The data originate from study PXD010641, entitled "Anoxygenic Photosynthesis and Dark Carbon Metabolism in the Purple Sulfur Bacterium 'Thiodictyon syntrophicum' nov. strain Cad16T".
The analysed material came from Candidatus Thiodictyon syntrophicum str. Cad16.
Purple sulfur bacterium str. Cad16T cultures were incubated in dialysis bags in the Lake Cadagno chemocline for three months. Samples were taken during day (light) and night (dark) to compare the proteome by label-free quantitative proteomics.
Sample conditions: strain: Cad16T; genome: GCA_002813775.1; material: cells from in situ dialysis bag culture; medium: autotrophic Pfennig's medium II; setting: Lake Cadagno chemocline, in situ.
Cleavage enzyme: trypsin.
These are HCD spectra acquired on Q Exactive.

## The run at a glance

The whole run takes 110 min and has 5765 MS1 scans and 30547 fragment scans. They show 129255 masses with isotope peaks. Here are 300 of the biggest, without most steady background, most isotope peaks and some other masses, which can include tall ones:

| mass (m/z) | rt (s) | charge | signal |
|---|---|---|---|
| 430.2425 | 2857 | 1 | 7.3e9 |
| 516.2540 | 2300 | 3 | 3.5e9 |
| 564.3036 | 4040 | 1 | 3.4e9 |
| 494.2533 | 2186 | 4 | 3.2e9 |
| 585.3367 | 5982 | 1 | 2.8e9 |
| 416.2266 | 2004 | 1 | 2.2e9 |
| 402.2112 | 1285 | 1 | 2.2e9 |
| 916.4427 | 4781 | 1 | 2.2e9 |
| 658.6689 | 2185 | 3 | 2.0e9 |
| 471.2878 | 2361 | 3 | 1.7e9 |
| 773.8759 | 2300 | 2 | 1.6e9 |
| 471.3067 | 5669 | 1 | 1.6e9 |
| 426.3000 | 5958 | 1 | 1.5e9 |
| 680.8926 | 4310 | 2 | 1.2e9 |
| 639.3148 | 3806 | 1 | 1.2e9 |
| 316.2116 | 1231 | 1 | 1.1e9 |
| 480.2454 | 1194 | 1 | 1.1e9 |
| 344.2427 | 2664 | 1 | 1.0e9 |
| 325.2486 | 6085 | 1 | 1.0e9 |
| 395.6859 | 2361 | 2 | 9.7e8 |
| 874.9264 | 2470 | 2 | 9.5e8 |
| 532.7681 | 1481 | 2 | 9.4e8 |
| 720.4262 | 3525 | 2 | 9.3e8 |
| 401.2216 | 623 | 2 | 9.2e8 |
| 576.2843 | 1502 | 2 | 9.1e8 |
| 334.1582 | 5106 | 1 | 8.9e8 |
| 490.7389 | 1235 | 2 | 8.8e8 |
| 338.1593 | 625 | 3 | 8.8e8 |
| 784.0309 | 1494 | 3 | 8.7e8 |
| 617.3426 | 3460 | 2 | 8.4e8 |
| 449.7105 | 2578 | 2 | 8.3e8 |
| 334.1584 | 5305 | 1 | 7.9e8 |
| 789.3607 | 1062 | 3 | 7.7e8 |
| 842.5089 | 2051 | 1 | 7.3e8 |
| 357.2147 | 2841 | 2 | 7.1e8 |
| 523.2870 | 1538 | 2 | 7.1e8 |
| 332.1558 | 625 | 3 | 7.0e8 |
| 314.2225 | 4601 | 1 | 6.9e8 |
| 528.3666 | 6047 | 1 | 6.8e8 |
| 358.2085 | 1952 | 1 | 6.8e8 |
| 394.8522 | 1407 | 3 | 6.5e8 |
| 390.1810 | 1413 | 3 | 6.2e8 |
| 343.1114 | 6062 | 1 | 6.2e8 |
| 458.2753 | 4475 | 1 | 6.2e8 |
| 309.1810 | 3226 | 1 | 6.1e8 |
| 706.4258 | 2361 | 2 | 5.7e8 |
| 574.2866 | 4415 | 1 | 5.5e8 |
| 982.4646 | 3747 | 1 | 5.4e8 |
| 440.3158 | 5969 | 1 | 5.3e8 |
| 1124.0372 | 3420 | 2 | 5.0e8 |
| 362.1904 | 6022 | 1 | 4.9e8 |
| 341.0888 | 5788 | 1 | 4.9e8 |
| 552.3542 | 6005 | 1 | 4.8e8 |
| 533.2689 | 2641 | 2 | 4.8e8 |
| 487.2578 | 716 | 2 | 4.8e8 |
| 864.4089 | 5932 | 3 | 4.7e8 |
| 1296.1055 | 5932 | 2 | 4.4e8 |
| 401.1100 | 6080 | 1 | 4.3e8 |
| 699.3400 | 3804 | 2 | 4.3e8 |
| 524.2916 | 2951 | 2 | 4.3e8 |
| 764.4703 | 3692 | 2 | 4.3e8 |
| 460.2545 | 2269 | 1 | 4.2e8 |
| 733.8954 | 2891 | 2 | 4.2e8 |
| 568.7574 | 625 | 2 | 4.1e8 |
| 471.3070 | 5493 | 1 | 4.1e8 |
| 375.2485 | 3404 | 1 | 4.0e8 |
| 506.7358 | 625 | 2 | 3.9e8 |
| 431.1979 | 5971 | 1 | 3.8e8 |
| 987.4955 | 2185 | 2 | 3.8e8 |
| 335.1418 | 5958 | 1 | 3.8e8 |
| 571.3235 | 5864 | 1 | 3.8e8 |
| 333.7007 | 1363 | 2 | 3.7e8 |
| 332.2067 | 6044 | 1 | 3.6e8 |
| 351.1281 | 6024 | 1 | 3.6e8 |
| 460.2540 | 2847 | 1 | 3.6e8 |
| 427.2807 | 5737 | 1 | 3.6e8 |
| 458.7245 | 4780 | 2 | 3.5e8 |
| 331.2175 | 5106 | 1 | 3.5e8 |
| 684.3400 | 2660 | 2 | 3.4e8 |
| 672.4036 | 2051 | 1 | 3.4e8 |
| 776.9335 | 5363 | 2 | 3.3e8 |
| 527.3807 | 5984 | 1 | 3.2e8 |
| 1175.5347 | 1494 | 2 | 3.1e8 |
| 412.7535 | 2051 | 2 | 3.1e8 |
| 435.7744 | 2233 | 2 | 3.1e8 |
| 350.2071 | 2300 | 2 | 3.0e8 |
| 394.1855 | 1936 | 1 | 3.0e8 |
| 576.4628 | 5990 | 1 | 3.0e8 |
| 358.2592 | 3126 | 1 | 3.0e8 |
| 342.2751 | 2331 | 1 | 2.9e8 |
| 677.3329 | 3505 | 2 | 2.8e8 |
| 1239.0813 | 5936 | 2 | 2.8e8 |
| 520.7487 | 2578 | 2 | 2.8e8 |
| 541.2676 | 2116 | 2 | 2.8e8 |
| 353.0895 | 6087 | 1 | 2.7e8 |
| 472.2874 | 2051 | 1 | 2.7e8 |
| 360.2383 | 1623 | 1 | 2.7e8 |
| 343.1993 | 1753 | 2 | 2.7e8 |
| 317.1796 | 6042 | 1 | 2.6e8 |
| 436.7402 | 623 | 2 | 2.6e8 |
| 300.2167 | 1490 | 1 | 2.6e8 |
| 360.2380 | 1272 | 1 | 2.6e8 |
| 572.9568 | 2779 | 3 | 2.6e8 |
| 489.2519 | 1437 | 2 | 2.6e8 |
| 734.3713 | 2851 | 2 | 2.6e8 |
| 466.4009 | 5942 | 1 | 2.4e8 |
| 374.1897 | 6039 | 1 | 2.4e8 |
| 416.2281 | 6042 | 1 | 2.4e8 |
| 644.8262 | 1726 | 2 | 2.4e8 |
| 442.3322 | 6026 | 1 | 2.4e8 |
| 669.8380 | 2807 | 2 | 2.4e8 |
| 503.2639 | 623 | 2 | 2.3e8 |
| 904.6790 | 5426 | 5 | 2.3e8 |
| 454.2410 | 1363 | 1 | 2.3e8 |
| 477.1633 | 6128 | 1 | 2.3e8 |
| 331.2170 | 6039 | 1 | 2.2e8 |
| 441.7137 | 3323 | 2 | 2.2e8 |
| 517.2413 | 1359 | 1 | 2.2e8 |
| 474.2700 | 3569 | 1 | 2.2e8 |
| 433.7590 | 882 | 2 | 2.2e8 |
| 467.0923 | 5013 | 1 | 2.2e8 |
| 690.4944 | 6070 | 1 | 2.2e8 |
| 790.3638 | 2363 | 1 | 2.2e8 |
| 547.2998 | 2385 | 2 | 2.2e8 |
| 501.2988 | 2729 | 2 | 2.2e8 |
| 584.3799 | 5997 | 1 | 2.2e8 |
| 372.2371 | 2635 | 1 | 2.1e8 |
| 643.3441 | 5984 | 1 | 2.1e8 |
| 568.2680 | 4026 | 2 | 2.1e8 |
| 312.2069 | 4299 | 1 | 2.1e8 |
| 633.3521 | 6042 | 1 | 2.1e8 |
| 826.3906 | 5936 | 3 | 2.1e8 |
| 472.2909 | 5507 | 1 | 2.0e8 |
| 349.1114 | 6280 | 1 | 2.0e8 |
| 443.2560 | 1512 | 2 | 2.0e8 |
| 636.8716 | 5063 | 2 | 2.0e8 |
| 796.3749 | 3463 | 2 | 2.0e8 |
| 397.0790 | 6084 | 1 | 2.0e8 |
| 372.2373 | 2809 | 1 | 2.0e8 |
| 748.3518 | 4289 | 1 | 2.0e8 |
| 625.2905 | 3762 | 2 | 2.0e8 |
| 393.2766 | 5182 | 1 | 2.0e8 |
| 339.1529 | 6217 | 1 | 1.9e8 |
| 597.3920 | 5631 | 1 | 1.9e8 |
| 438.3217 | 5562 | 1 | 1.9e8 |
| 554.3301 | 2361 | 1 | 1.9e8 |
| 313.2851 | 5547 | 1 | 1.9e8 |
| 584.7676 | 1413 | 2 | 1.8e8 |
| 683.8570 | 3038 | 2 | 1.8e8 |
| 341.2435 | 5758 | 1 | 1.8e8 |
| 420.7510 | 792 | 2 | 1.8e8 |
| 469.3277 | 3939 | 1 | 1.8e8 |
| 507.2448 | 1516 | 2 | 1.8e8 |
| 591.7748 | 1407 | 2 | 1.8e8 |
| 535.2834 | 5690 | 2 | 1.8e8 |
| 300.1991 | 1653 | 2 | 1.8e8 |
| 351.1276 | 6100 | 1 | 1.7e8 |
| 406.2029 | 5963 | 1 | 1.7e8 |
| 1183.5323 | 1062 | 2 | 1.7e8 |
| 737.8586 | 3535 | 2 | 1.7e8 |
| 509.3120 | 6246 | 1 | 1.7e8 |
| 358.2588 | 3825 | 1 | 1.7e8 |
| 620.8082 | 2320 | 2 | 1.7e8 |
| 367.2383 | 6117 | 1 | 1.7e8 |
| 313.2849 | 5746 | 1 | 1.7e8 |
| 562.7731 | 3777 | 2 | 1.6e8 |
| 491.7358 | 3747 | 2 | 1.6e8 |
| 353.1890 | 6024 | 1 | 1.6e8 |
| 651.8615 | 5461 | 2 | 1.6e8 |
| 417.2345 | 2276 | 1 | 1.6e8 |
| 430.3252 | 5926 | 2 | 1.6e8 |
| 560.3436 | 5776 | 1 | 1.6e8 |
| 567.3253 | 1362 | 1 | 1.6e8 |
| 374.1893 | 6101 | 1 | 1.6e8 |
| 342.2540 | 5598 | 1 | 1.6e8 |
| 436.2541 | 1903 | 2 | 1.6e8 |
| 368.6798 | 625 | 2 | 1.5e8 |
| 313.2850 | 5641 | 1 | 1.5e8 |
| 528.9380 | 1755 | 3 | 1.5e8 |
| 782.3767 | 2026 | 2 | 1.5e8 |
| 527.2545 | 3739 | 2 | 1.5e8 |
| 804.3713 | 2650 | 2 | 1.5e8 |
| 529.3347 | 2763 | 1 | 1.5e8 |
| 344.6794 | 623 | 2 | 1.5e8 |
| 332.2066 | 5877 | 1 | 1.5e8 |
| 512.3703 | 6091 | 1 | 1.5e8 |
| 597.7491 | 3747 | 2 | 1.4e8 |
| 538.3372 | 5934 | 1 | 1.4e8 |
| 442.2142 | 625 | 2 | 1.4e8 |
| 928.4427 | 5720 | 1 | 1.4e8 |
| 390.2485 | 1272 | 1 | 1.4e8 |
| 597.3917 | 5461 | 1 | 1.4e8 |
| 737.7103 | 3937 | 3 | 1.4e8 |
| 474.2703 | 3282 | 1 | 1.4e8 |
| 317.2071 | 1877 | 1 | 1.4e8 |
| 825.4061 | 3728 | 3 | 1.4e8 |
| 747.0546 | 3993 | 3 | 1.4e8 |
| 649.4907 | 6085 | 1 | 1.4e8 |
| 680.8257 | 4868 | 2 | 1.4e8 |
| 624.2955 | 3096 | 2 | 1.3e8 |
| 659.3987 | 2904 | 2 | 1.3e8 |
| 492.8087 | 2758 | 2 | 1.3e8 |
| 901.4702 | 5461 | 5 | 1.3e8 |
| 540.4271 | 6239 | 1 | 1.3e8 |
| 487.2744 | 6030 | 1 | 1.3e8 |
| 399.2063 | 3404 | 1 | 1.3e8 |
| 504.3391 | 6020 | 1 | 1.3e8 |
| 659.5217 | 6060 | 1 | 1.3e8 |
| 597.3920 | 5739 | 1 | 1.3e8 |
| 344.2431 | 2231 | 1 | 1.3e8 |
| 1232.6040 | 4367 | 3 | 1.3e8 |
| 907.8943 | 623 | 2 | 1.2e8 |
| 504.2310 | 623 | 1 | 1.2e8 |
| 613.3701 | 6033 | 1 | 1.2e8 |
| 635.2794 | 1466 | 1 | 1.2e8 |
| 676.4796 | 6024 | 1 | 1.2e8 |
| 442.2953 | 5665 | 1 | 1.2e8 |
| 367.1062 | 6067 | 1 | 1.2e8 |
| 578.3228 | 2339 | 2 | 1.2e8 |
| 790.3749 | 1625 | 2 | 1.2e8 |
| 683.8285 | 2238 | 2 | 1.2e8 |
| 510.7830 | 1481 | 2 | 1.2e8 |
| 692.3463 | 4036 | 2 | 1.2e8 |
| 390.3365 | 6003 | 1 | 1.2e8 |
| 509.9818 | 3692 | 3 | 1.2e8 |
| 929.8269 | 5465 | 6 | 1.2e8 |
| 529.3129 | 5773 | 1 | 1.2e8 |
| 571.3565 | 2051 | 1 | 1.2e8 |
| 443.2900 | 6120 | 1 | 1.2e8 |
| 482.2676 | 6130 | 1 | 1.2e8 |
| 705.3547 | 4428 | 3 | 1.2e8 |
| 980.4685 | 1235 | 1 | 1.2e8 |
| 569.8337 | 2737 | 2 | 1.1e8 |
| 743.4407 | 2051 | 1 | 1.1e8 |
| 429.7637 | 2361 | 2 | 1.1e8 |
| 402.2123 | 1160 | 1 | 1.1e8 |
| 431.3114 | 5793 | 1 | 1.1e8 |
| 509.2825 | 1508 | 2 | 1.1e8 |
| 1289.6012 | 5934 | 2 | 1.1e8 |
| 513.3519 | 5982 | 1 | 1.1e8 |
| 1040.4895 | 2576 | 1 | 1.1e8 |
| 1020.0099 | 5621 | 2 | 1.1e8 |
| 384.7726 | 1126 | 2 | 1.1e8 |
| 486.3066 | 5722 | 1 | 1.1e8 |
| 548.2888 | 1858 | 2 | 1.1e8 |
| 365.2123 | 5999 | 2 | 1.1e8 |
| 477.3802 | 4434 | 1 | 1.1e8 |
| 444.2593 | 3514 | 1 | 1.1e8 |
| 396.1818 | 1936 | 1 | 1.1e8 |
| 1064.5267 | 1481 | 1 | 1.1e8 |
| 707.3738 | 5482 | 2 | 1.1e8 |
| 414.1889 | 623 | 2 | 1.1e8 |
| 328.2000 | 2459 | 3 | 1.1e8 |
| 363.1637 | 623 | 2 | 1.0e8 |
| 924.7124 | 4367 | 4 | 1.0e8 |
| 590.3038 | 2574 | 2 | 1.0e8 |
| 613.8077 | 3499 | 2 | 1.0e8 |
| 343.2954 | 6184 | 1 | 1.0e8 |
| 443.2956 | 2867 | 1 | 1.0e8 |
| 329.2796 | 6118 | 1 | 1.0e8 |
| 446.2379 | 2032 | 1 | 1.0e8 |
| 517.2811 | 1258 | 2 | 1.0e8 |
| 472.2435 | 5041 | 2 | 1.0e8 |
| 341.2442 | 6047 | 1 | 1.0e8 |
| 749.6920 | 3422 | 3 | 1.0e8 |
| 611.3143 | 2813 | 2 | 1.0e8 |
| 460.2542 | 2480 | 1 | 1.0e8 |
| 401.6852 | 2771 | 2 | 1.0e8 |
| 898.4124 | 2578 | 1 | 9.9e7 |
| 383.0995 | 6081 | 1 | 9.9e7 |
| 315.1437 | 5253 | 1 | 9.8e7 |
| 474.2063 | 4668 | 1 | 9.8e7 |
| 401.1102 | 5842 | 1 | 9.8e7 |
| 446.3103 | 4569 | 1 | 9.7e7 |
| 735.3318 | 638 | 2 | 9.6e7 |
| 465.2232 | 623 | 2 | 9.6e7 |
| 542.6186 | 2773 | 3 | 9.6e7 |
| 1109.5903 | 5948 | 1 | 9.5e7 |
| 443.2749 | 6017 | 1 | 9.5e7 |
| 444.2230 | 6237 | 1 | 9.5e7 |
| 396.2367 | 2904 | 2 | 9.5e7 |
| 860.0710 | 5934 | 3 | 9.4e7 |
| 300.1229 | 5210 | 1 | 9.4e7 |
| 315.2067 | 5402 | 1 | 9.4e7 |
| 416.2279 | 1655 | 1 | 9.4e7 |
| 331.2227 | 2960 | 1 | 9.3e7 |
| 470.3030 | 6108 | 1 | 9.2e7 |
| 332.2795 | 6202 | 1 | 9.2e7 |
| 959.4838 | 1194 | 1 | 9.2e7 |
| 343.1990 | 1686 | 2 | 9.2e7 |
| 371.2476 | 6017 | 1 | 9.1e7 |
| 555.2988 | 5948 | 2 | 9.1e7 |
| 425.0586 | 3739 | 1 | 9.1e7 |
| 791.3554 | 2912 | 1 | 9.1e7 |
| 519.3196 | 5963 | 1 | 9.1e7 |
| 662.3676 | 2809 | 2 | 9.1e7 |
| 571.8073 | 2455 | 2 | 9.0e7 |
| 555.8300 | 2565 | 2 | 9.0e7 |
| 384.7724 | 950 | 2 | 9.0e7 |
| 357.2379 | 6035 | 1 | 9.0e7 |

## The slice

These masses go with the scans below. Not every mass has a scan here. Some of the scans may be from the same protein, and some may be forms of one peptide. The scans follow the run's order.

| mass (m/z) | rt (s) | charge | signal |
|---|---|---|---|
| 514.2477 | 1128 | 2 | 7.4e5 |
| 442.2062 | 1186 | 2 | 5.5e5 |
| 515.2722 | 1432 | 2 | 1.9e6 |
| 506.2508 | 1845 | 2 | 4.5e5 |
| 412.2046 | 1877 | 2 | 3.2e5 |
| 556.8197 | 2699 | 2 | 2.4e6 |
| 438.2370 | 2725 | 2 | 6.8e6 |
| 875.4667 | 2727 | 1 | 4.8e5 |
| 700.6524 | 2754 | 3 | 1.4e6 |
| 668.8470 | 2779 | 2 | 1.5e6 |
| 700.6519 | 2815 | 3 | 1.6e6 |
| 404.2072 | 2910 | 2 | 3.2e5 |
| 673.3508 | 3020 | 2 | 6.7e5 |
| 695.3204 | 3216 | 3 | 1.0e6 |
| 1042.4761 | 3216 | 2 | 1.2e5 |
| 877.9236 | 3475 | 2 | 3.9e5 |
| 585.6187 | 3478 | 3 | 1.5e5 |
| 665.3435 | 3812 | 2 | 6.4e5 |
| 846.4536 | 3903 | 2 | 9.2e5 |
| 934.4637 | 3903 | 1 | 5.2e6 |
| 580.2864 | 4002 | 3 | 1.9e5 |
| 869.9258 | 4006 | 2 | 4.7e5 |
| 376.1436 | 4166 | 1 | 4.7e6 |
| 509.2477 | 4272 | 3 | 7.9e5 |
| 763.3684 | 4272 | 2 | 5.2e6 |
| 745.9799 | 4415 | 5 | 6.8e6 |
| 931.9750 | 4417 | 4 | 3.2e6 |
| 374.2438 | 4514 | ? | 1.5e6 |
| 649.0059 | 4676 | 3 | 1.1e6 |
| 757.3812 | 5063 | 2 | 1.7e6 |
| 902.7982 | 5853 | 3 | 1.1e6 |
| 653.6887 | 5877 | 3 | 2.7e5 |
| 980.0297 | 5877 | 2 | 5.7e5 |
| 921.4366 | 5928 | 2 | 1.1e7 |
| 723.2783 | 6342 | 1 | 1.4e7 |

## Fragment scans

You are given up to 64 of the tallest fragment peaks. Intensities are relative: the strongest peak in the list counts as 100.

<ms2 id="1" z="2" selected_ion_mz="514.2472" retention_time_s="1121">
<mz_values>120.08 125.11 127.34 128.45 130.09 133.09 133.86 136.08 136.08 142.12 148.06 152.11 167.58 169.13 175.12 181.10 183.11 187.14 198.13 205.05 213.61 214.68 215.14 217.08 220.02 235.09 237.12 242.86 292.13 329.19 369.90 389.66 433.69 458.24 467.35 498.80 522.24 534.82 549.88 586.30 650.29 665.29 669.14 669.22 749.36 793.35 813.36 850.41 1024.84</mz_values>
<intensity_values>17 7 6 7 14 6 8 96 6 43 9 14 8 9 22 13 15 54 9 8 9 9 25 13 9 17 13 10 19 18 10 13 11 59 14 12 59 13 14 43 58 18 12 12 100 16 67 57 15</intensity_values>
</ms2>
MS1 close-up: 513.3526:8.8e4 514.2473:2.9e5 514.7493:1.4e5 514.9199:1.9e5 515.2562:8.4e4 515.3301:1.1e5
Match: LTYQEAM[Oxidation]R
Estimated probability: 95%
Annotation:
- 136.08: Y immonium
- 175.12: y1
- 187.14: a2
- 215.14: b2
- 329.19: y3-CH4SO
- 458.24: y4-CH4SO
- 522.24: y4
- 586.30: y5-CH4SO
- 650.29: y5
- 749.36: y6-CH4SO
- 813.36: y6
- 850.41: y7-CH4SO

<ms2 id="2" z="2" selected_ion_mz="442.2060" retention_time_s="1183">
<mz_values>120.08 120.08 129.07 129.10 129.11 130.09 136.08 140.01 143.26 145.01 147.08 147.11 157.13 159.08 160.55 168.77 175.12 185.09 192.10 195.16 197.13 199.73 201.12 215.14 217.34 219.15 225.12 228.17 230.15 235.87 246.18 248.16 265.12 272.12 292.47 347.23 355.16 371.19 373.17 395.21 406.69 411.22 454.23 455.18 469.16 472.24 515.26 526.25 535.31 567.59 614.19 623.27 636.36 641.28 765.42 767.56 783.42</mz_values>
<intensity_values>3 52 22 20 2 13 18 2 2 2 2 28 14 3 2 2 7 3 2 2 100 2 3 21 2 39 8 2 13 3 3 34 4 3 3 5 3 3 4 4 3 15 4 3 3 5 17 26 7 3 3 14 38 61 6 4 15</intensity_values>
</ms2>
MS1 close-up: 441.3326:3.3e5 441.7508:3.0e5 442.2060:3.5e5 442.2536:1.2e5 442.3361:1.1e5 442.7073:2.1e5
Match: EIDDYTK
Estimated probability: 95%
Annotation:
- 129.10: y1-H2O
- 130.09: y1-NH3
- 136.08: Y immonium
- 147.11: y1
- 215.14: a2
- 225.12: b2-H2O
- 230.15: y2-H2O
- 248.16: y2
- 411.22: y3
- 455.18: b4-H2O
- 526.25: y4
- 623.27: y5-H2O
- 641.28: y5

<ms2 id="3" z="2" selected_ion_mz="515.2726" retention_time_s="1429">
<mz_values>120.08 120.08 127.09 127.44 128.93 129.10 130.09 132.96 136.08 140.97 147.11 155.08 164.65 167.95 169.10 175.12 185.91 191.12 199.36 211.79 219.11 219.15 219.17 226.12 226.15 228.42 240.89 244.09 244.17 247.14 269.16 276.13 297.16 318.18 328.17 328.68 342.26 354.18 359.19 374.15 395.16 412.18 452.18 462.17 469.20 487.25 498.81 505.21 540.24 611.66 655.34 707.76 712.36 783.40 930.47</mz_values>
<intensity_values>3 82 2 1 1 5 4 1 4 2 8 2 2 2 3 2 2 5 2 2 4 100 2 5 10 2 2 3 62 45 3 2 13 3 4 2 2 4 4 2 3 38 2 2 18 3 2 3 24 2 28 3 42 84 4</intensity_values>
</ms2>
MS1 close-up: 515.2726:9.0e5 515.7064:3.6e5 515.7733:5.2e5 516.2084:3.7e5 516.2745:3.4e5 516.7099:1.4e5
Match: VFAGPAQDPK
Estimated probability: 99%
Annotation:
- 120.08: F immonium
- 127.09: internal-GP-CO
- 129.10: y1-H2O
- 130.09: y1-NH3
- 147.11: y1
- 155.08: internal-GP
- 169.10: internal-PA
- 191.12: internal-FA-CO
- 219.11: internal-FA
- 219.15: a2
- 226.12: internal-AGP
- 226.15: y2-H2O
- 244.09: internal-QD
- 244.17: y2
- 247.14: b2
- 276.13: internal-FAG
- 297.16: internal-PAQ
- 318.18: b3
- 328.17: y6++
- 354.18: internal-GPAQ
- 359.19: y3
- 412.18: internal-PAQD
- 487.25: y4
- 655.34: y6
- 712.36: y7
- 783.40: y8
- 930.47: y9

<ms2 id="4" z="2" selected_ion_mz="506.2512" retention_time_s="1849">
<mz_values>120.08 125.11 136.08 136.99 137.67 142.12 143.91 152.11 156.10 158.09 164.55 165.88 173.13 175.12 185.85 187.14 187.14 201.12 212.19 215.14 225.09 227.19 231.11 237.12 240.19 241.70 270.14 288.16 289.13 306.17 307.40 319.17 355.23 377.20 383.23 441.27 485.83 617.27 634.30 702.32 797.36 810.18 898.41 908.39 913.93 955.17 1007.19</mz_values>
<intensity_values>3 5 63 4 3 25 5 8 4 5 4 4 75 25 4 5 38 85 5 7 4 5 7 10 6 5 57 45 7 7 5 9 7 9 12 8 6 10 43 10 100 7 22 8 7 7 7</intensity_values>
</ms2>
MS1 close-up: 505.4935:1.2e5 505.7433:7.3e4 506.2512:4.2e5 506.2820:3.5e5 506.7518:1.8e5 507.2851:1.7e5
Relative to scan 1, this peptide measures about 15.99 Da lighter. The peaks in common include scan 1's b2 and y1. Moved by the same mass: scan 1's y5 to 634.30, y6 to 797.36.
Match: LTYQEAMR
Estimated probability: 99%
Annotation:
- 136.08: Y immonium
- 158.09: y1-NH3
- 175.12: y1
- 187.14: a2
- 215.14: b2
- 289.13: y2-NH3
- 377.20: y3
- 617.27: y5-NH3
- 634.30: y5
- 797.36: y6
- 898.41: y7

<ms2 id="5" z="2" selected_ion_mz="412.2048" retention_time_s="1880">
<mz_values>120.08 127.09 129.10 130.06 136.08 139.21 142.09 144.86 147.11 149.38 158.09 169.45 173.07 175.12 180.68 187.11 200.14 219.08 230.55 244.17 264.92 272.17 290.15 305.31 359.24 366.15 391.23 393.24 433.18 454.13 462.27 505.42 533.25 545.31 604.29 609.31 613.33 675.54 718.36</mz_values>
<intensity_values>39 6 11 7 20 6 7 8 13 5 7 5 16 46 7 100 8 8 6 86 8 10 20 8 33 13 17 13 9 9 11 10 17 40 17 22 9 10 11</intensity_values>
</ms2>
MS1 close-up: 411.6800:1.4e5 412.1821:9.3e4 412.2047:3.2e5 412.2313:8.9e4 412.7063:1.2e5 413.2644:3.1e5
Match: DVM[Oxidation]AFPK
Estimated probability: 99%
Annotation:
- 120.08: F immonium
- 129.10: y1-H2O
- 147.11: y1
- 187.11: a2
- 219.08: internal-M[Oxidation]A
- 244.17: y2
- 366.15: internal-M[Oxidation]AF
- 391.23: y3
- 433.18: b4
- 462.27: y4
- 545.31: y5-CH4SO
- 609.31: y5

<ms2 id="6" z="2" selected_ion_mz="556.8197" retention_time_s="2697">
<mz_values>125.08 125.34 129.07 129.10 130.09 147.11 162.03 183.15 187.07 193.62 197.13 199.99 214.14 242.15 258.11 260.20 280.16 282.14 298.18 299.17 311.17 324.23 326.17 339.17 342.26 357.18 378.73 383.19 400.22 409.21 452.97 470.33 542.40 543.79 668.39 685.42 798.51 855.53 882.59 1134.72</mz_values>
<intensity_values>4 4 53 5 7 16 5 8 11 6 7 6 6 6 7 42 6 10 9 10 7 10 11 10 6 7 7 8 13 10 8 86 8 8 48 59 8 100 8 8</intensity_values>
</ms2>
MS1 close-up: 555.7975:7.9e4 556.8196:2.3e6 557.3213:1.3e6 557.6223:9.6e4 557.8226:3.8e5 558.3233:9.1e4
Match: GAEGLQSPILK
Estimated probability: 99%
Annotation:
- 129.07: b2
- 129.10: y1-H2O
- 130.09: y1-NH3
- 147.11: y1
- 187.07: internal-EG
- 242.15: internal-LQ
- 258.11: b3
- 260.20: y2
- 280.16: internal-SPI-H2O
- 298.18: internal-SPI
- 299.17: internal-GLQ
- 324.23: internal-PIL
- 470.33: y4
- 668.39: y6-NH3
- 685.42: y6
- 798.51: y7
- 855.53: y8

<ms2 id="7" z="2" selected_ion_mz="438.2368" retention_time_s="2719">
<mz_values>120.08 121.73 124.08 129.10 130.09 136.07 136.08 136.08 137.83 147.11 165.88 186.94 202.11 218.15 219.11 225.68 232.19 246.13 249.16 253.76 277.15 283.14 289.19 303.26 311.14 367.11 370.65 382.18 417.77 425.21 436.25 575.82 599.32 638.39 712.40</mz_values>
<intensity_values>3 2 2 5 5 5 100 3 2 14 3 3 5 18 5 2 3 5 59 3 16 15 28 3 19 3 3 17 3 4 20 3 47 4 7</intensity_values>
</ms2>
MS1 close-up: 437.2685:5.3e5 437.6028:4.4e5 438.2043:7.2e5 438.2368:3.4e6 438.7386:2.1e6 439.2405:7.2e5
Match: YLYFAAK
Estimated probability: 99%
Annotation:
- 120.08: F immonium
- 129.10: y1-H2O
- 130.09: y1-NH3
- 136.08: Y immonium
- 147.11: y1
- 218.15: y2
- 219.11: internal-FA
- 249.16: a2
- 277.15: b2
- 283.14: internal-YF-CO
- 289.19: y3
- 311.14: internal-YF
- 382.18: internal-YFA
- 436.25: y4
- 599.32: y5
- 712.40: y6

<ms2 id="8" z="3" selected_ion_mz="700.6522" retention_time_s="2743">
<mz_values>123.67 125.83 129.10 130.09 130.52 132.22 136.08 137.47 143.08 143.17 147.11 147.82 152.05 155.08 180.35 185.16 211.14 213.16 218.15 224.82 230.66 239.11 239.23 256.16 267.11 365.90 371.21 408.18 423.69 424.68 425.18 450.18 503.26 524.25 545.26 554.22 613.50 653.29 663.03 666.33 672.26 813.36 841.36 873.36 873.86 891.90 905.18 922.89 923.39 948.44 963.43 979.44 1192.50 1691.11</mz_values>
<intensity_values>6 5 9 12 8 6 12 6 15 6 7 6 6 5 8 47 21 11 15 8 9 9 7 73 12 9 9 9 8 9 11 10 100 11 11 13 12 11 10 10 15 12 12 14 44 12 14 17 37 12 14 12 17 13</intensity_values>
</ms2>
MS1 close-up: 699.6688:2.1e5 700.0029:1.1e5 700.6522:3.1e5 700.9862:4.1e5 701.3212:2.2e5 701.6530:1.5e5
Match: AAIVGETHEYTDM[Oxidation]YPGMAK
Estimated probability: 99%
Annotation:
- 129.10: y1-H2O
- 130.09: y1-NH3
- 136.08: Y immonium
- 143.08: b2
- 147.11: y1
- 218.15: y2
- 256.16: b3
- 425.18: internal-GETH
- 503.26: y5
- 653.29: y17+++
- 666.33: y6
- 813.36: y7
- 841.36: y15-CH4SO++
- 873.36: y15++
- 922.89: y16++
- 923.39: y16++ M+1
- 979.44: y17++
- 1192.50: y10

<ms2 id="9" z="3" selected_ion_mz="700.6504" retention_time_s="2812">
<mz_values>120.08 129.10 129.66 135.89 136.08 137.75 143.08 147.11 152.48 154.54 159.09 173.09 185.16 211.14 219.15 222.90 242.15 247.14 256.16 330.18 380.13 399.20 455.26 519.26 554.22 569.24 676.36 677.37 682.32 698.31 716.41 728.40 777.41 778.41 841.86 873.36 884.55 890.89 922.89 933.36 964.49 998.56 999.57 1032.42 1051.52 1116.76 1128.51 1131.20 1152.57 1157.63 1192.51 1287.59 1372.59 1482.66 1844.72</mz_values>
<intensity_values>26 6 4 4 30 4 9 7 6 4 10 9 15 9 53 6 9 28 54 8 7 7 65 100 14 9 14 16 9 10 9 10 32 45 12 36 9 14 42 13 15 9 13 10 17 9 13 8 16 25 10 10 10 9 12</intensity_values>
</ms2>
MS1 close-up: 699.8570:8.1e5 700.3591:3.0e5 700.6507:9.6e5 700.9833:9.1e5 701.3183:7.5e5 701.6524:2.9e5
Same precursor as scan 8. A modification may sit on another residue here, which would move the fragments between the two sites. Shared peaks include scan 8's b2, b3, y1, y10, y15++ and y16++.
Match: AAIVGETHEYTDMYPGM[Oxidation]AK
Estimated probability: 90%
Annotation:
- 129.10: y1-H2O
- 136.08: Y immonium
- 143.08: b2
- 147.11: y1
- 256.16: b3
- 455.26: y5-CH4SO
- 519.26: y5
- 682.32: y6
- 873.36: y15++
- 890.89: y16-CH4SO++
- 922.89: y16++
- 1192.51: y10
- 1287.59: b12

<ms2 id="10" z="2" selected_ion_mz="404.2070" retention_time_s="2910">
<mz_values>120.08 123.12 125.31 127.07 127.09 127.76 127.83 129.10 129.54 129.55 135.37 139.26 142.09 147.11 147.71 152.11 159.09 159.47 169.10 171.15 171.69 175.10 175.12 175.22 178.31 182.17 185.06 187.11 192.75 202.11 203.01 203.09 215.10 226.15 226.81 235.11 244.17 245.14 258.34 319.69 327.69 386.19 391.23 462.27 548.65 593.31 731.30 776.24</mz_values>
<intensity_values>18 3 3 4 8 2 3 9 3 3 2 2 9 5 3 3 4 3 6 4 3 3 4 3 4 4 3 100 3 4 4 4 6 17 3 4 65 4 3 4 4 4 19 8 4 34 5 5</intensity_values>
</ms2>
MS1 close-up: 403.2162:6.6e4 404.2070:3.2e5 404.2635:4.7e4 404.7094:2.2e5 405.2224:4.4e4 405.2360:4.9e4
Compared with scan 5, the neutral mass is about 16.00 Da lighter. The peaks in common include scan 5's y1, y2, y3 and y4. Shifted by that mass: that scan's y5 to 593.31.
Match: DVMAFPK
Estimated probability: 99%
Annotation:
- 120.08: F immonium
- 129.10: y1-H2O
- 147.11: y1
- 187.11: a2
- 203.09: internal-MA
- 215.10: b2
- 226.15: y2-H2O
- 244.17: y2
- 391.23: y3
- 462.27: y4
- 593.31: y5

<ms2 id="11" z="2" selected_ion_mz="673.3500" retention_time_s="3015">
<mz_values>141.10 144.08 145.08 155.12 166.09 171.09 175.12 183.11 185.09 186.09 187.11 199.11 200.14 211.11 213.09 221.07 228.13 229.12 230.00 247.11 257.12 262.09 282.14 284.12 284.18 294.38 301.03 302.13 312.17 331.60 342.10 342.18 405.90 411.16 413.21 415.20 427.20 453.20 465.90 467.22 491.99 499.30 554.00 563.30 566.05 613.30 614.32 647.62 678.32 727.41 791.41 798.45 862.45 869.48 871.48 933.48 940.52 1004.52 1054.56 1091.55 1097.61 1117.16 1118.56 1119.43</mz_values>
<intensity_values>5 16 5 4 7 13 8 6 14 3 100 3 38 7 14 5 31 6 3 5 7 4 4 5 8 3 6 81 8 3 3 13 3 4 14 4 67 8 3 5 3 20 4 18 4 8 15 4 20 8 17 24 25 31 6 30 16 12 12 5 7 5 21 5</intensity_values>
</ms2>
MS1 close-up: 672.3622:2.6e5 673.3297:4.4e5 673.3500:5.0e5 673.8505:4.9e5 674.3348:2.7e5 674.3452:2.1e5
Match: NLNAAAIDGIM[Oxidation]AR
Estimated probability: 99%
Annotation:
- 175.12: y1
- 200.14: a2
- 211.11: b2-NH3
- 228.13: b2
- 257.12: internal-NAA
- 342.18: b3
- 413.21: b4
- 467.22: b5-NH3
- 499.30: y5-CH4SO
- 563.30: y5
- 614.32: y6-CH4SO
- 678.32: y6
- 727.41: y7-CH4SO
- 791.41: y7
- 798.45: y8-CH4SO
- 862.45: y8
- 869.48: y9-CH4SO
- 933.48: y9
- 940.52: y10-CH4SO
- 1004.52: y10
- 1054.56: y11-CH4SO
- 1118.56: y11

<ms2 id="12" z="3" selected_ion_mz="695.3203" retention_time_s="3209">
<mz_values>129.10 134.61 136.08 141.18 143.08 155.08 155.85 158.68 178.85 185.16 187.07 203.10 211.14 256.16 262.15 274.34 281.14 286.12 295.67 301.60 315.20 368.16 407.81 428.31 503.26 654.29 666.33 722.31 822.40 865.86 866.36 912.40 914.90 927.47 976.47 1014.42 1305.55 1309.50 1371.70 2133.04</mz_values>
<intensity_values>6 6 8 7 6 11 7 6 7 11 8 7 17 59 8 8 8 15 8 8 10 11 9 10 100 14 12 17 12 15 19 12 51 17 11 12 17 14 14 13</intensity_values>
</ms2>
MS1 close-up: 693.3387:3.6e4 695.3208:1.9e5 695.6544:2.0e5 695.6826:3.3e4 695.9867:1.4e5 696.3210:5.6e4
Against scan 9, this peptide measures about 15.99 Da lighter. Shared peaks include scan 9's b2 and b3. Moved by the same mass, divided by the ion's charge: scan 9's y5 to 503.26, y6 to 666.33, y16++ to 914.90.
Match: AAIVGETHEYTDMYPGMAK
Estimated probability: 90%
Annotation:
- 129.10: y1-H2O
- 136.08: Y immonium
- 143.08: b2
- 155.08: internal-PG
- 187.07: internal-GE
- 256.16: b3
- 286.12: internal-PGM
- 368.16: internal-ETH
- 503.26: y5
- 666.33: y6
- 912.40: y8
- 914.90: y16++
- 1305.55: y11

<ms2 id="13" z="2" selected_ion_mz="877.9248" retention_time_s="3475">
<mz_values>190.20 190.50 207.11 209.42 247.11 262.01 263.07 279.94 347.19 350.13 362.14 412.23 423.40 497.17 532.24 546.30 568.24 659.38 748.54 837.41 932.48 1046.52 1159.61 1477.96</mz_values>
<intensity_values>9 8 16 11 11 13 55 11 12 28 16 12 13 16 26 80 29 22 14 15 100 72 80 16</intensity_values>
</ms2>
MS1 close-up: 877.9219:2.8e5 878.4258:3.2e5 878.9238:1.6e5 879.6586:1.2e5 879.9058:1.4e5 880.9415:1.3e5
Match: AYDM[Oxidation]VLNGSEIGGGSIR
Estimated probability: 90%
Annotation:
- 207.11: a2
- 247.11: internal-M[Oxidation]V
- 263.07: internal-DM[Oxidation]
- 350.13: b3
- 362.14: internal-DM[Oxidation]V
- 497.17: b4
- 532.24: b5-CH4SO
- 546.30: y6
- 659.38: y7
- 932.48: y10
- 1046.52: y11
- 1159.61: y12

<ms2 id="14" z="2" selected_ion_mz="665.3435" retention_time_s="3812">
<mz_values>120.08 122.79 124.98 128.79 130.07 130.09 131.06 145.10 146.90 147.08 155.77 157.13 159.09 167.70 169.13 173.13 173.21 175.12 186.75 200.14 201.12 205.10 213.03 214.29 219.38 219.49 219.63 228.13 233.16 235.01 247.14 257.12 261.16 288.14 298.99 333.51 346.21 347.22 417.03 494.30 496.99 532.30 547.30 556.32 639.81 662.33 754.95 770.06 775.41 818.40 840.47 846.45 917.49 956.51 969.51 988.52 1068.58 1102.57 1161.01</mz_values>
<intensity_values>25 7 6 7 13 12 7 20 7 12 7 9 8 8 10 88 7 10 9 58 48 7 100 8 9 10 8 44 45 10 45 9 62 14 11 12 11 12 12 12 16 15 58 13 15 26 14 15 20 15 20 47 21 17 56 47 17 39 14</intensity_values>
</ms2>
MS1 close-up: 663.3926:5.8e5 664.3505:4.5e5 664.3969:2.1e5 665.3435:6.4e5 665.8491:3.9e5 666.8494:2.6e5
Relative to scan 11, this peptide measures about 16.01 Da lighter. The peaks in common include scan 11's b2 and y1. Moved by the same mass: scan 11's y8 to 846.45, y9 to 917.49, y10 to 988.52, y11 to 1102.57.
Match: NLNAAAIDGIMAR
Estimated probability: 90%
Annotation:
- 175.12: y1
- 200.14: a2
- 228.13: b2
- 257.12: internal-NAA
- 547.30: y5
- 662.33: y6
- 775.41: y7
- 846.45: y8
- 917.49: y9
- 988.52: y10
- 1102.57: y11

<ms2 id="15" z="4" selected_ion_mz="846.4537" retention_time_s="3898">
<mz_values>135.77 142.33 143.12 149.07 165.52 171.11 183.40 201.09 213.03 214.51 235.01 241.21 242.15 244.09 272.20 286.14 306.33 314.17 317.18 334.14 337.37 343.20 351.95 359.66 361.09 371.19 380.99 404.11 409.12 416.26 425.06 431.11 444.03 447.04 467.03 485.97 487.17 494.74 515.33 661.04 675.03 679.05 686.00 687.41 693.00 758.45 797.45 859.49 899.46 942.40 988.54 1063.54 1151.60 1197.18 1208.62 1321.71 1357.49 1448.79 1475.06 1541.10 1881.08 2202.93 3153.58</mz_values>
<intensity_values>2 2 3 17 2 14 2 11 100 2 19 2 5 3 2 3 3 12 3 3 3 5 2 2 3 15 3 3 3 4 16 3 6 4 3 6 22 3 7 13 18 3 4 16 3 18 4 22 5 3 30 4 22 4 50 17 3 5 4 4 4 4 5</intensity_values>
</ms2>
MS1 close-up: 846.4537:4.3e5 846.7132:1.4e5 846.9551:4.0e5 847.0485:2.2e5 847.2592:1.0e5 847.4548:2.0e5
Match: no reliable match

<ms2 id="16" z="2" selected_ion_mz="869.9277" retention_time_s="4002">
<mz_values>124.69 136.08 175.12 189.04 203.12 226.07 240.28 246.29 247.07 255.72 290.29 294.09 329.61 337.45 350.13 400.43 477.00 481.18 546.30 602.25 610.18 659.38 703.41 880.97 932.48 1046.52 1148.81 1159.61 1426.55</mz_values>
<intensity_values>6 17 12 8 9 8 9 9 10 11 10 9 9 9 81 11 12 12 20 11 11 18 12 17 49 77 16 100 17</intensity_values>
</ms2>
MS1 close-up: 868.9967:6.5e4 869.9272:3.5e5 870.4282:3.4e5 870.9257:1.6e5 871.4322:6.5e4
Relative to scan 13, this peptide measures about 15.99 Da lighter. The peaks in common include that scan's b3, y6, y7, y10, y11 and y12. Moved by the same mass: that scan's b4 to 481.18.
Match: AYDMVLNGSEIGGGSIR
Estimated probability: 99%
Annotation:
- 136.08: Y immonium
- 175.12: y1
- 247.07: internal-DM
- 350.13: b3
- 481.18: b4
- 546.30: y6
- 659.38: y7
- 932.48: y10
- 1046.52: y11
- 1159.61: y12

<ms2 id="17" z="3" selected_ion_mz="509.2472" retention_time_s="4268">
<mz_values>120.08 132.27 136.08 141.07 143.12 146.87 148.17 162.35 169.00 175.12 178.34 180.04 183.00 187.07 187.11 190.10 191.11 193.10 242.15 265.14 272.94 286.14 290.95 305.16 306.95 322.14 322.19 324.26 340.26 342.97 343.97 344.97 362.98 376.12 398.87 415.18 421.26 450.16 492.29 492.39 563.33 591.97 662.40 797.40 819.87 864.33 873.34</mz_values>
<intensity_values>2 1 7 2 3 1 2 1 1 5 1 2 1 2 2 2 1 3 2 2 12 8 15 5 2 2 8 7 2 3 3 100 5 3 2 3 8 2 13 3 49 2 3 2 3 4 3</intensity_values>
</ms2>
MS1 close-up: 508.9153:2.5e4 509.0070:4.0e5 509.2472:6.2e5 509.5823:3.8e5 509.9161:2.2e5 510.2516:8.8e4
Match: ADVEGYNDVAAVFR
Estimated probability: 99%
Annotation:
- 120.08: F immonium
- 136.08: Y immonium
- 175.12: y1
- 187.07: b2
- 242.15: internal-VAA
- 286.14: b3
- 305.16: y2-NH3
- 322.19: y2
- 415.18: b4
- 421.26: y3
- 450.16: internal-GYND
- 492.29: y4
- 563.33: y5
- 662.40: y6
- 864.33: b8

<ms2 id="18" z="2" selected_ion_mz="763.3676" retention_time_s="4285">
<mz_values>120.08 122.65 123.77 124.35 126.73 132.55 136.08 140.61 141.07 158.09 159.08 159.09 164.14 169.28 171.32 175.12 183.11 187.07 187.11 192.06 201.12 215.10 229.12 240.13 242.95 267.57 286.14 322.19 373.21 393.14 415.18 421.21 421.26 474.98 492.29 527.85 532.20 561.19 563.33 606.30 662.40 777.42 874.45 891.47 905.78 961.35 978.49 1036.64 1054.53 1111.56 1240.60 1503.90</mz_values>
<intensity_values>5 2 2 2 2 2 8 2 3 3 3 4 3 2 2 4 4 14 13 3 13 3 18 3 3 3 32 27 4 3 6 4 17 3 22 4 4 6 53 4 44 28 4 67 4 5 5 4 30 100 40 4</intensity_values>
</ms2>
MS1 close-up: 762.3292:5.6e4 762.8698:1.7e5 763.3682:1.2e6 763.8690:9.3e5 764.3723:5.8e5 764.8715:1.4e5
Same neutral mass as scan 17, at another charge and at about the same time. Recurring here: scan 17's b3, b4, y1, y2, y3, y4, y5 and y6.
Match: ADVEGYNDVAAVFR
Estimated probability: 99%
Annotation:
- 120.08: F immonium
- 136.08: Y immonium
- 158.09: y1-NH3
- 159.08: a2
- 175.12: y1
- 187.07: b2
- 187.11: internal-DV-CO
- 201.12: internal-VE-CO
- 215.10: internal-DV
- 229.12: internal-VE
- 286.14: b3
- 322.19: y2
- 393.14: internal-YND
- 415.18: b4
- 421.26: y3
- 492.29: y4
- 563.33: y5
- 662.40: y6
- 777.42: y7
- 874.45: y8-NH3
- 891.47: y8
- 1054.53: y9
- 1111.56: y10
- 1240.60: y11

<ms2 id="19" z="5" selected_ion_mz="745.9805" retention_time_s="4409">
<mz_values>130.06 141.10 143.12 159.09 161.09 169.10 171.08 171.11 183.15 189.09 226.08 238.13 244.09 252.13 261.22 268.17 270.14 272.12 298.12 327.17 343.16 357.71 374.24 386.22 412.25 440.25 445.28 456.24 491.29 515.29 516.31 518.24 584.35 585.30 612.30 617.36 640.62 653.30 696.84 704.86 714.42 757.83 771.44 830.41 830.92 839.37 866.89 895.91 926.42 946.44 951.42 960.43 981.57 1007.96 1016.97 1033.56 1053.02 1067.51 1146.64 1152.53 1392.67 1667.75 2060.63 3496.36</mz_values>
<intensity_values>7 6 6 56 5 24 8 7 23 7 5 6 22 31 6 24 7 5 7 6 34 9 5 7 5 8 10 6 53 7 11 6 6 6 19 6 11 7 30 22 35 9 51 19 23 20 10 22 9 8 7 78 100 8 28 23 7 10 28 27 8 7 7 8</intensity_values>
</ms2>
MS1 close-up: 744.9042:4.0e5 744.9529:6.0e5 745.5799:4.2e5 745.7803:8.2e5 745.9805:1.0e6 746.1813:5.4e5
Match: STAEGETGHAHGHLEYLEIVGDPATGLPIGPTAANLK with an M+2 precursor
Estimated probability: 90%
Annotation:
- 141.10: internal-PA-CO
- 143.12: internal-GL-CO
- 161.09: a2
- 169.10: internal-PA
- 171.08: b2-H2O
- 171.11: internal-GL
- 189.09: b2
- 252.13: internal-PAT-H2O
- 268.17: internal-GLP
- 270.14: internal-PAT
- 272.12: internal-VGD
- 327.17: internal-PATG
- 357.71: y7++
- 374.24: y3
- 386.22: y8++
- 440.25: internal-PATGL
- 445.28: y4
- 491.29: y10++
- 516.31: y5
- 617.36: y6
- 640.62: b18+++
- 714.42: y7
- 757.83: b15++
- 771.44: y8
- 839.37: b16++
- 895.91: b17++
- 951.42: b18-H2O++
- 960.43: b18++
- 981.57: y10
- 1007.96: b19-H2O++
- 1016.97: b19++
- 1152.53: b22++

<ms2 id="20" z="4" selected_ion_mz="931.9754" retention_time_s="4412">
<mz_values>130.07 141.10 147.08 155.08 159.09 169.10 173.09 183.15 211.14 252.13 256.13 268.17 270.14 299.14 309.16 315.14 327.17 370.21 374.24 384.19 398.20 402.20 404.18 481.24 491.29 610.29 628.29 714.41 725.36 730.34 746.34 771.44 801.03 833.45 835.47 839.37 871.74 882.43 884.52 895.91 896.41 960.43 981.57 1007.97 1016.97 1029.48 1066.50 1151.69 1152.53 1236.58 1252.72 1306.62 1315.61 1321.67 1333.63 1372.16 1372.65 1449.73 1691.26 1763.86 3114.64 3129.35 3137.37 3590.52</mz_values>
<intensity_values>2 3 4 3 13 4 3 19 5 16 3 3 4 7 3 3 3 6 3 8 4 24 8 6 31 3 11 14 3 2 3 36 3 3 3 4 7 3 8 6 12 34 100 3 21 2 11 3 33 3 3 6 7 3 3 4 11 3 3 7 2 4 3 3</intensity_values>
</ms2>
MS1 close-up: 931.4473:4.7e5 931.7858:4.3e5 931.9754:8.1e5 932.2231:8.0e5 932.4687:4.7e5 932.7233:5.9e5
Match: STAEGETGHAHGHLEYLEIVGDPATGLPIGPTAANLK with an M+1 precursor
Estimated probability: 90%
Annotation:
- 141.10: internal-PA-CO
- 155.08: internal-GP
- 169.10: internal-PA
- 173.09: internal-TA
- 183.15: internal-LP-CO
- 211.14: internal-LP
- 252.13: internal-PAT-H2O
- 256.13: internal-GPT
- 268.17: internal-GLP
- 270.14: internal-PAT
- 327.17: internal-PATG
- 370.21: internal-AANL
- 374.24: y3
- 491.29: y10++
- 714.41: y7
- 730.34: b21+++
- 771.44: y8
- 801.03: b23+++
- 839.37: b16++
- 884.52: y9
- 895.91: b17++
- 896.41: b17++ M+1
- 960.43: b18++
- 981.57: y10
- 1007.97: b19-H2O++
- 1016.97: b19++
- 1066.50: b20++
- 1151.69: y12
- 1152.53: b22++
- 1236.58: b24++
- 1252.72: y13
- 1306.62: b26-H2O++
- 1315.61: b26++
- 1372.16: b27++
- 1372.65: b27++ M+1

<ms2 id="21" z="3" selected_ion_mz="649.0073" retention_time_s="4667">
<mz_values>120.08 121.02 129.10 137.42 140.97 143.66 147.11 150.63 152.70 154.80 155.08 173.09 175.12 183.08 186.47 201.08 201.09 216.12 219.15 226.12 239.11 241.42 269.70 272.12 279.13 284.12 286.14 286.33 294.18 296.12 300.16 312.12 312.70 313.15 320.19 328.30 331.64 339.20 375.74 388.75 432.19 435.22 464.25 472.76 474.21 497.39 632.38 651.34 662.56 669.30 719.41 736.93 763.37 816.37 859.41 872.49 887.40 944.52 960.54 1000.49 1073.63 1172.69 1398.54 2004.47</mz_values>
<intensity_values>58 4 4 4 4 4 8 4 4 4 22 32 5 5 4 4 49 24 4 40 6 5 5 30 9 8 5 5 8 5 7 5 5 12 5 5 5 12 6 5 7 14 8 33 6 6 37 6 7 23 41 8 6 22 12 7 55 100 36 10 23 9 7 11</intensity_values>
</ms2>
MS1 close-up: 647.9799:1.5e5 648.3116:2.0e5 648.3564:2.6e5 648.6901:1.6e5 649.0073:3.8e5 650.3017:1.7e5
Match: THPGEFFALPQSPQLFK with an M+1 precursor
Estimated probability: 99%
Annotation:
- 120.08: F immonium
- 129.10: y1-H2O
- 147.11: y1
- 155.08: internal-PG
- 226.12: internal-PQ
- 239.11: b2
- 284.12: internal-PGE
- 294.18: y2
- 313.15: internal-PQS
- 339.20: internal-LPQ
- 464.25: y8-NH3++
- 472.76: y8++
- 632.38: y5
- 669.30: b6
- 719.41: y6
- 816.37: b7
- 859.41: a8
- 887.40: b8
- 944.52: y8
- 1000.49: b9

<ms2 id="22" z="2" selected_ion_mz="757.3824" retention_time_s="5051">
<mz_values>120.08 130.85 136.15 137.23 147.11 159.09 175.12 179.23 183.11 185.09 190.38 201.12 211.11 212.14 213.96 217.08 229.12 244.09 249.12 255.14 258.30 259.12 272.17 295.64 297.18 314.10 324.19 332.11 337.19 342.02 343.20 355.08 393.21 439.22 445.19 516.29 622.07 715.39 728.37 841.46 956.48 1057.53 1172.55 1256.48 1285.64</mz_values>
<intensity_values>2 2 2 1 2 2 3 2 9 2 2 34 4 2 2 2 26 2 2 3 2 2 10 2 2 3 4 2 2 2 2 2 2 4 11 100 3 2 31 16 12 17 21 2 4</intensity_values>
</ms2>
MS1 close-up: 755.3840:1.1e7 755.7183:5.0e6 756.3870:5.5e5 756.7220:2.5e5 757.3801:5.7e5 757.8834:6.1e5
Match: EVLDTDLPDPFPR
Estimated probability: 99%
Annotation:
- 120.08: F immonium
- 175.12: y1
- 201.12: a2
- 211.11: b2-H2O
- 217.08: internal-DT
- 229.12: b2
- 255.14: y2-NH3
- 272.17: y2
- 314.10: internal-DTD-H2O
- 324.19: b3-H2O
- 332.11: internal-DTD
- 439.22: b4-H2O
- 445.19: internal-LDTD
- 516.29: y4
- 728.37: y6
- 841.46: y7
- 956.48: y8
- 1057.53: y9
- 1172.55: y10
- 1285.64: y11

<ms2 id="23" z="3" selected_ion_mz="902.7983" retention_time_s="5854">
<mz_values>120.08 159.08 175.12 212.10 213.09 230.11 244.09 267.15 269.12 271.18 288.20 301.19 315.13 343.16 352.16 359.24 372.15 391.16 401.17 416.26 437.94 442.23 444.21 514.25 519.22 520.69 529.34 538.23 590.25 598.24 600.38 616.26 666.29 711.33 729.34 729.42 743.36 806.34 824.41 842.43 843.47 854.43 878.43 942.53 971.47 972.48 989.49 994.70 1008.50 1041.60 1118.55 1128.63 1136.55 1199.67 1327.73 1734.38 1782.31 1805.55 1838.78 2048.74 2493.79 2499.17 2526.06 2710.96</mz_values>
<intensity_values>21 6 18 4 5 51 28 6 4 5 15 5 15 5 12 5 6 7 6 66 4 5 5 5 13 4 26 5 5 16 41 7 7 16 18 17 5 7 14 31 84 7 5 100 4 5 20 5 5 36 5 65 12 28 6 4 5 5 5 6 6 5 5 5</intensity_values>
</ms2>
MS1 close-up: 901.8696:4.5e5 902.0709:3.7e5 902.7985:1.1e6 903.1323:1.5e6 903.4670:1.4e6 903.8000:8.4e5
Match: TGAVDGDLIFFGADQASVVNEAIGALR
Estimated probability: 99%
Annotation:
- 120.08: F immonium
- 159.08: b2
- 175.12: y1
- 212.10: b3-H2O
- 230.11: b3
- 244.09: internal-DQ
- 271.18: y2-NH3
- 288.20: y2
- 315.13: internal-ADQ
- 343.16: internal-VNE
- 352.16: internal-FFG
- 359.24: y3
- 372.15: internal-GADQ
- 391.16: internal-FGAD
- 401.17: internal-DGDL
- 416.26: y4
- 442.23: internal-VVNE
- 444.21: b5
- 529.34: y5
- 598.24: b7-H2O
- 600.38: y6
- 616.26: b7
- 711.33: b8-H2O
- 729.34: b8
- 729.42: y7
- 824.41: b9-H2O
- 842.43: b9
- 843.47: y8
- 942.53: y9
- 989.49: b10
- 1041.60: y10
- 1118.55: b11-H2O
- 1128.63: y11
- 1136.55: b11
- 1199.67: y12
- 1327.73: y13

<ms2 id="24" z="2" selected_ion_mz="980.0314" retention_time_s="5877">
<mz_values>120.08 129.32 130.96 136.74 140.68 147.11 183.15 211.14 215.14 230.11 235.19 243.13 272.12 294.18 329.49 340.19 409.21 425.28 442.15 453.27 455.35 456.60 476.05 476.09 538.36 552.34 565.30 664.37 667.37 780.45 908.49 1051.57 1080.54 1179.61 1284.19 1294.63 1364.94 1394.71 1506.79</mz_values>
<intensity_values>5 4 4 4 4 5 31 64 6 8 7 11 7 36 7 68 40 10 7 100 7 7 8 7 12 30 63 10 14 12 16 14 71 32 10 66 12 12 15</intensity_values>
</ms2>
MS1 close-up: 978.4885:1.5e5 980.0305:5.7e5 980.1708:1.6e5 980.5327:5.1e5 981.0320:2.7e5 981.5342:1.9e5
Match: IPLELVDVGDLMVGVDFK
Estimated probability: 95%
Annotation:
- 120.08: F immonium
- 147.11: y1
- 183.15: a2
- 211.14: b2
- 215.14: internal-LE-CO
- 243.13: internal-LE
- 272.12: internal-DVG
- 294.18: y2
- 340.19: internal-PLE
- 409.21: y3
- 425.28: a4
- 453.27: b4
- 552.34: internal-PLELV
- 565.30: y5
- 664.37: y6
- 667.37: internal-PLELVD
- 780.45: b7
- 908.49: y8
- 1051.57: b10
- 1080.54: y10
- 1179.61: y11
- 1294.63: y12
- 1506.79: y14

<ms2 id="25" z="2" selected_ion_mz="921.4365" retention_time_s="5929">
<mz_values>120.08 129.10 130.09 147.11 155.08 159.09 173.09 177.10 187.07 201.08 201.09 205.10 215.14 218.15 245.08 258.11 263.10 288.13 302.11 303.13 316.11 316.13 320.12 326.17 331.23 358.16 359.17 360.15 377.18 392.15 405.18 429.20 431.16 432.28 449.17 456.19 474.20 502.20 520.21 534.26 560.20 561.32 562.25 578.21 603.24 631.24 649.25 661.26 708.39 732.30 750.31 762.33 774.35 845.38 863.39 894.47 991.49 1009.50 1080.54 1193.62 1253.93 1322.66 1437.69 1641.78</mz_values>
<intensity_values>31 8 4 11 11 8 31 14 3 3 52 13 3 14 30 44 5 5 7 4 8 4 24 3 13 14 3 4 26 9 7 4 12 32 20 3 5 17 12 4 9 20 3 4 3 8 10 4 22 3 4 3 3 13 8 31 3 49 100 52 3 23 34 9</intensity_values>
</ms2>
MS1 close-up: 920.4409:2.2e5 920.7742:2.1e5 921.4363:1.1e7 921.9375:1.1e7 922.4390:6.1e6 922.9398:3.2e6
Match: AEGFDEIADWFETLAK
Estimated probability: 99%
Annotation:
- 120.08: F immonium
- 129.10: y1-H2O
- 130.09: y1-NH3
- 147.11: y1
- 159.09: W immonium
- 173.09: a2
- 177.10: internal-GF-CO
- 187.07: internal-EG
- 201.09: b2
- 205.10: internal-GF
- 215.14: internal-TL
- 218.15: y2
- 245.08: internal-DE
- 258.11: b3
- 263.10: internal-FD
- 302.11: internal-DW
- 320.12: internal-GFD
- 331.23: y3
- 358.16: internal-DEI
- 377.18: a4
- 392.15: internal-FDE
- 405.18: b4
- 429.20: internal-DEIA
- 432.28: y4
- 449.17: internal-EGFD
- 502.20: b5-H2O
- 520.21: b5
- 561.32: y5
- 631.24: b6-H2O
- 708.39: y6
- 762.33: b7
- 894.47: y7
- 991.49: y8-H2O
- 1009.50: y8
- 1080.54: y9
- 1193.62: y10
- 1322.66: y11
- 1437.69: y12
- 1641.78: y14

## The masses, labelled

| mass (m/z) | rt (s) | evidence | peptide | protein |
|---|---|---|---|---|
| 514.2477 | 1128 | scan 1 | LTYQEAM[Oxidation]R | aspS |
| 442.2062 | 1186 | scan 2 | EIDDYTK | aspS |
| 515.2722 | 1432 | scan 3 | VFAGPAQDPK | aspS |
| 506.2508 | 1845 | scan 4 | LTYQEAMR | aspS |
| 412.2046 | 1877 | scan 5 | DVM[Oxidation]AFPK | aspS |
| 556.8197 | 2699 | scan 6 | GAEGLQSPILK | aspS |
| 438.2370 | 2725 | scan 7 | YLYFAAK | Rubrerythrin (A0A2K8UEJ1) |
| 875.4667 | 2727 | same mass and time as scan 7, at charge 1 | YLYFAAK | Rubrerythrin (A0A2K8UEJ1) |
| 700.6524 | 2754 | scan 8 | AAIVGETHEYTDM[Oxidation]YPGMAK | Rubrerythrin (A0A2K8UEJ1) |
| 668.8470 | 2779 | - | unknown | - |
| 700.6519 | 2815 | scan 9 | AAIVGETHEYTDMYPGM[Oxidation]AK | Rubrerythrin (A0A2K8UEJ1) |
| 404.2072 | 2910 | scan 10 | DVMAFPK | aspS |
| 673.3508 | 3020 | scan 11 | NLNAAAIDGIM[Oxidation]AR | aspS |
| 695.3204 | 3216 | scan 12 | AAIVGETHEYTDMYPGMAK | Rubrerythrin (A0A2K8UEJ1) |
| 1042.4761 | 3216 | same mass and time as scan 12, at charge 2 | AAIVGETHEYTDMYPGMAK | Rubrerythrin (A0A2K8UEJ1) |
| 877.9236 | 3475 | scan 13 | AYDM[Oxidation]VLNGSEIGGGSIR | aspS |
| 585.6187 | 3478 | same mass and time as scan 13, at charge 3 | AYDM[Oxidation]VLNGSEIGGGSIR | aspS |
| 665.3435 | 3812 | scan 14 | NLNAAAIDGIMAR | aspS |
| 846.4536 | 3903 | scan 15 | unknown | - |
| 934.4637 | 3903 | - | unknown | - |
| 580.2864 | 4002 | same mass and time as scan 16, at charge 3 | AYDMVLNGSEIGGGSIR | aspS |
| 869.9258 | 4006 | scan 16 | AYDMVLNGSEIGGGSIR | aspS |
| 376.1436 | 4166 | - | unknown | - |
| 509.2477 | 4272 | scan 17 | ADVEGYNDVAAVFR | Rubrerythrin (A0A2K8UEJ1) |
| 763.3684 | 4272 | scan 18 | ADVEGYNDVAAVFR | Rubrerythrin (A0A2K8UEJ1) |
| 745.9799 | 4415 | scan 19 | STAEGETGHAHGHLEYLEIVGDPATGLPIGPTAANLK with an M+2 precursor | Rubrerythrin (A0A2K8UEJ1) |
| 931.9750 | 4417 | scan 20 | STAEGETGHAHGHLEYLEIVGDPATGLPIGPTAANLK with an M+1 precursor | Rubrerythrin (A0A2K8UEJ1) |
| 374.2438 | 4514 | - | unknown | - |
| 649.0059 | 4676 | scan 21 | THPGEFFALPQSPQLFK with an M+1 precursor | aspS |
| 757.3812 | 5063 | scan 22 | EVLDTDLPDPFPR | aspS |
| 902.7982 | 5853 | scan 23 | TGAVDGDLIFFGADQASVVNEAIGALR | aspS |
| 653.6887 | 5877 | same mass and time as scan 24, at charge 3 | IPLELVDVGDLMVGVDFK | aspS |
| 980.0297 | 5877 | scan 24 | IPLELVDVGDLMVGVDFK | aspS |
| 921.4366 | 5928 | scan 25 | AEGFDEIADWFETLAK | Rubrerythrin (A0A2K8UEJ1) |
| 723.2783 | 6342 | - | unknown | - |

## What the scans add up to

- Scans 1, 2, 3, 4, 5, 6, 10, 11, 13, 14, 16, 21, 22, 23 and 24: 11 peptides of Aspartate--tRNA(Asp/Asn) ligase (aspS, A0A2K8U4A5, Candidatus Thiodictyon). These scans cover residues 185-201, 261-281, 292-319, 337-343, 365-415, 478-494 and 555-561 of its 592 residues.
- Scans 7, 8, 9, 12, 17, 18, 19, 20 and 25: 5 peptides of Rubrerythrin (THSYN_25760, A0A2K8UEJ1, Candidatus Thiodictyon). These scans cover residues 26-102 and 106-121 of its 139 residues.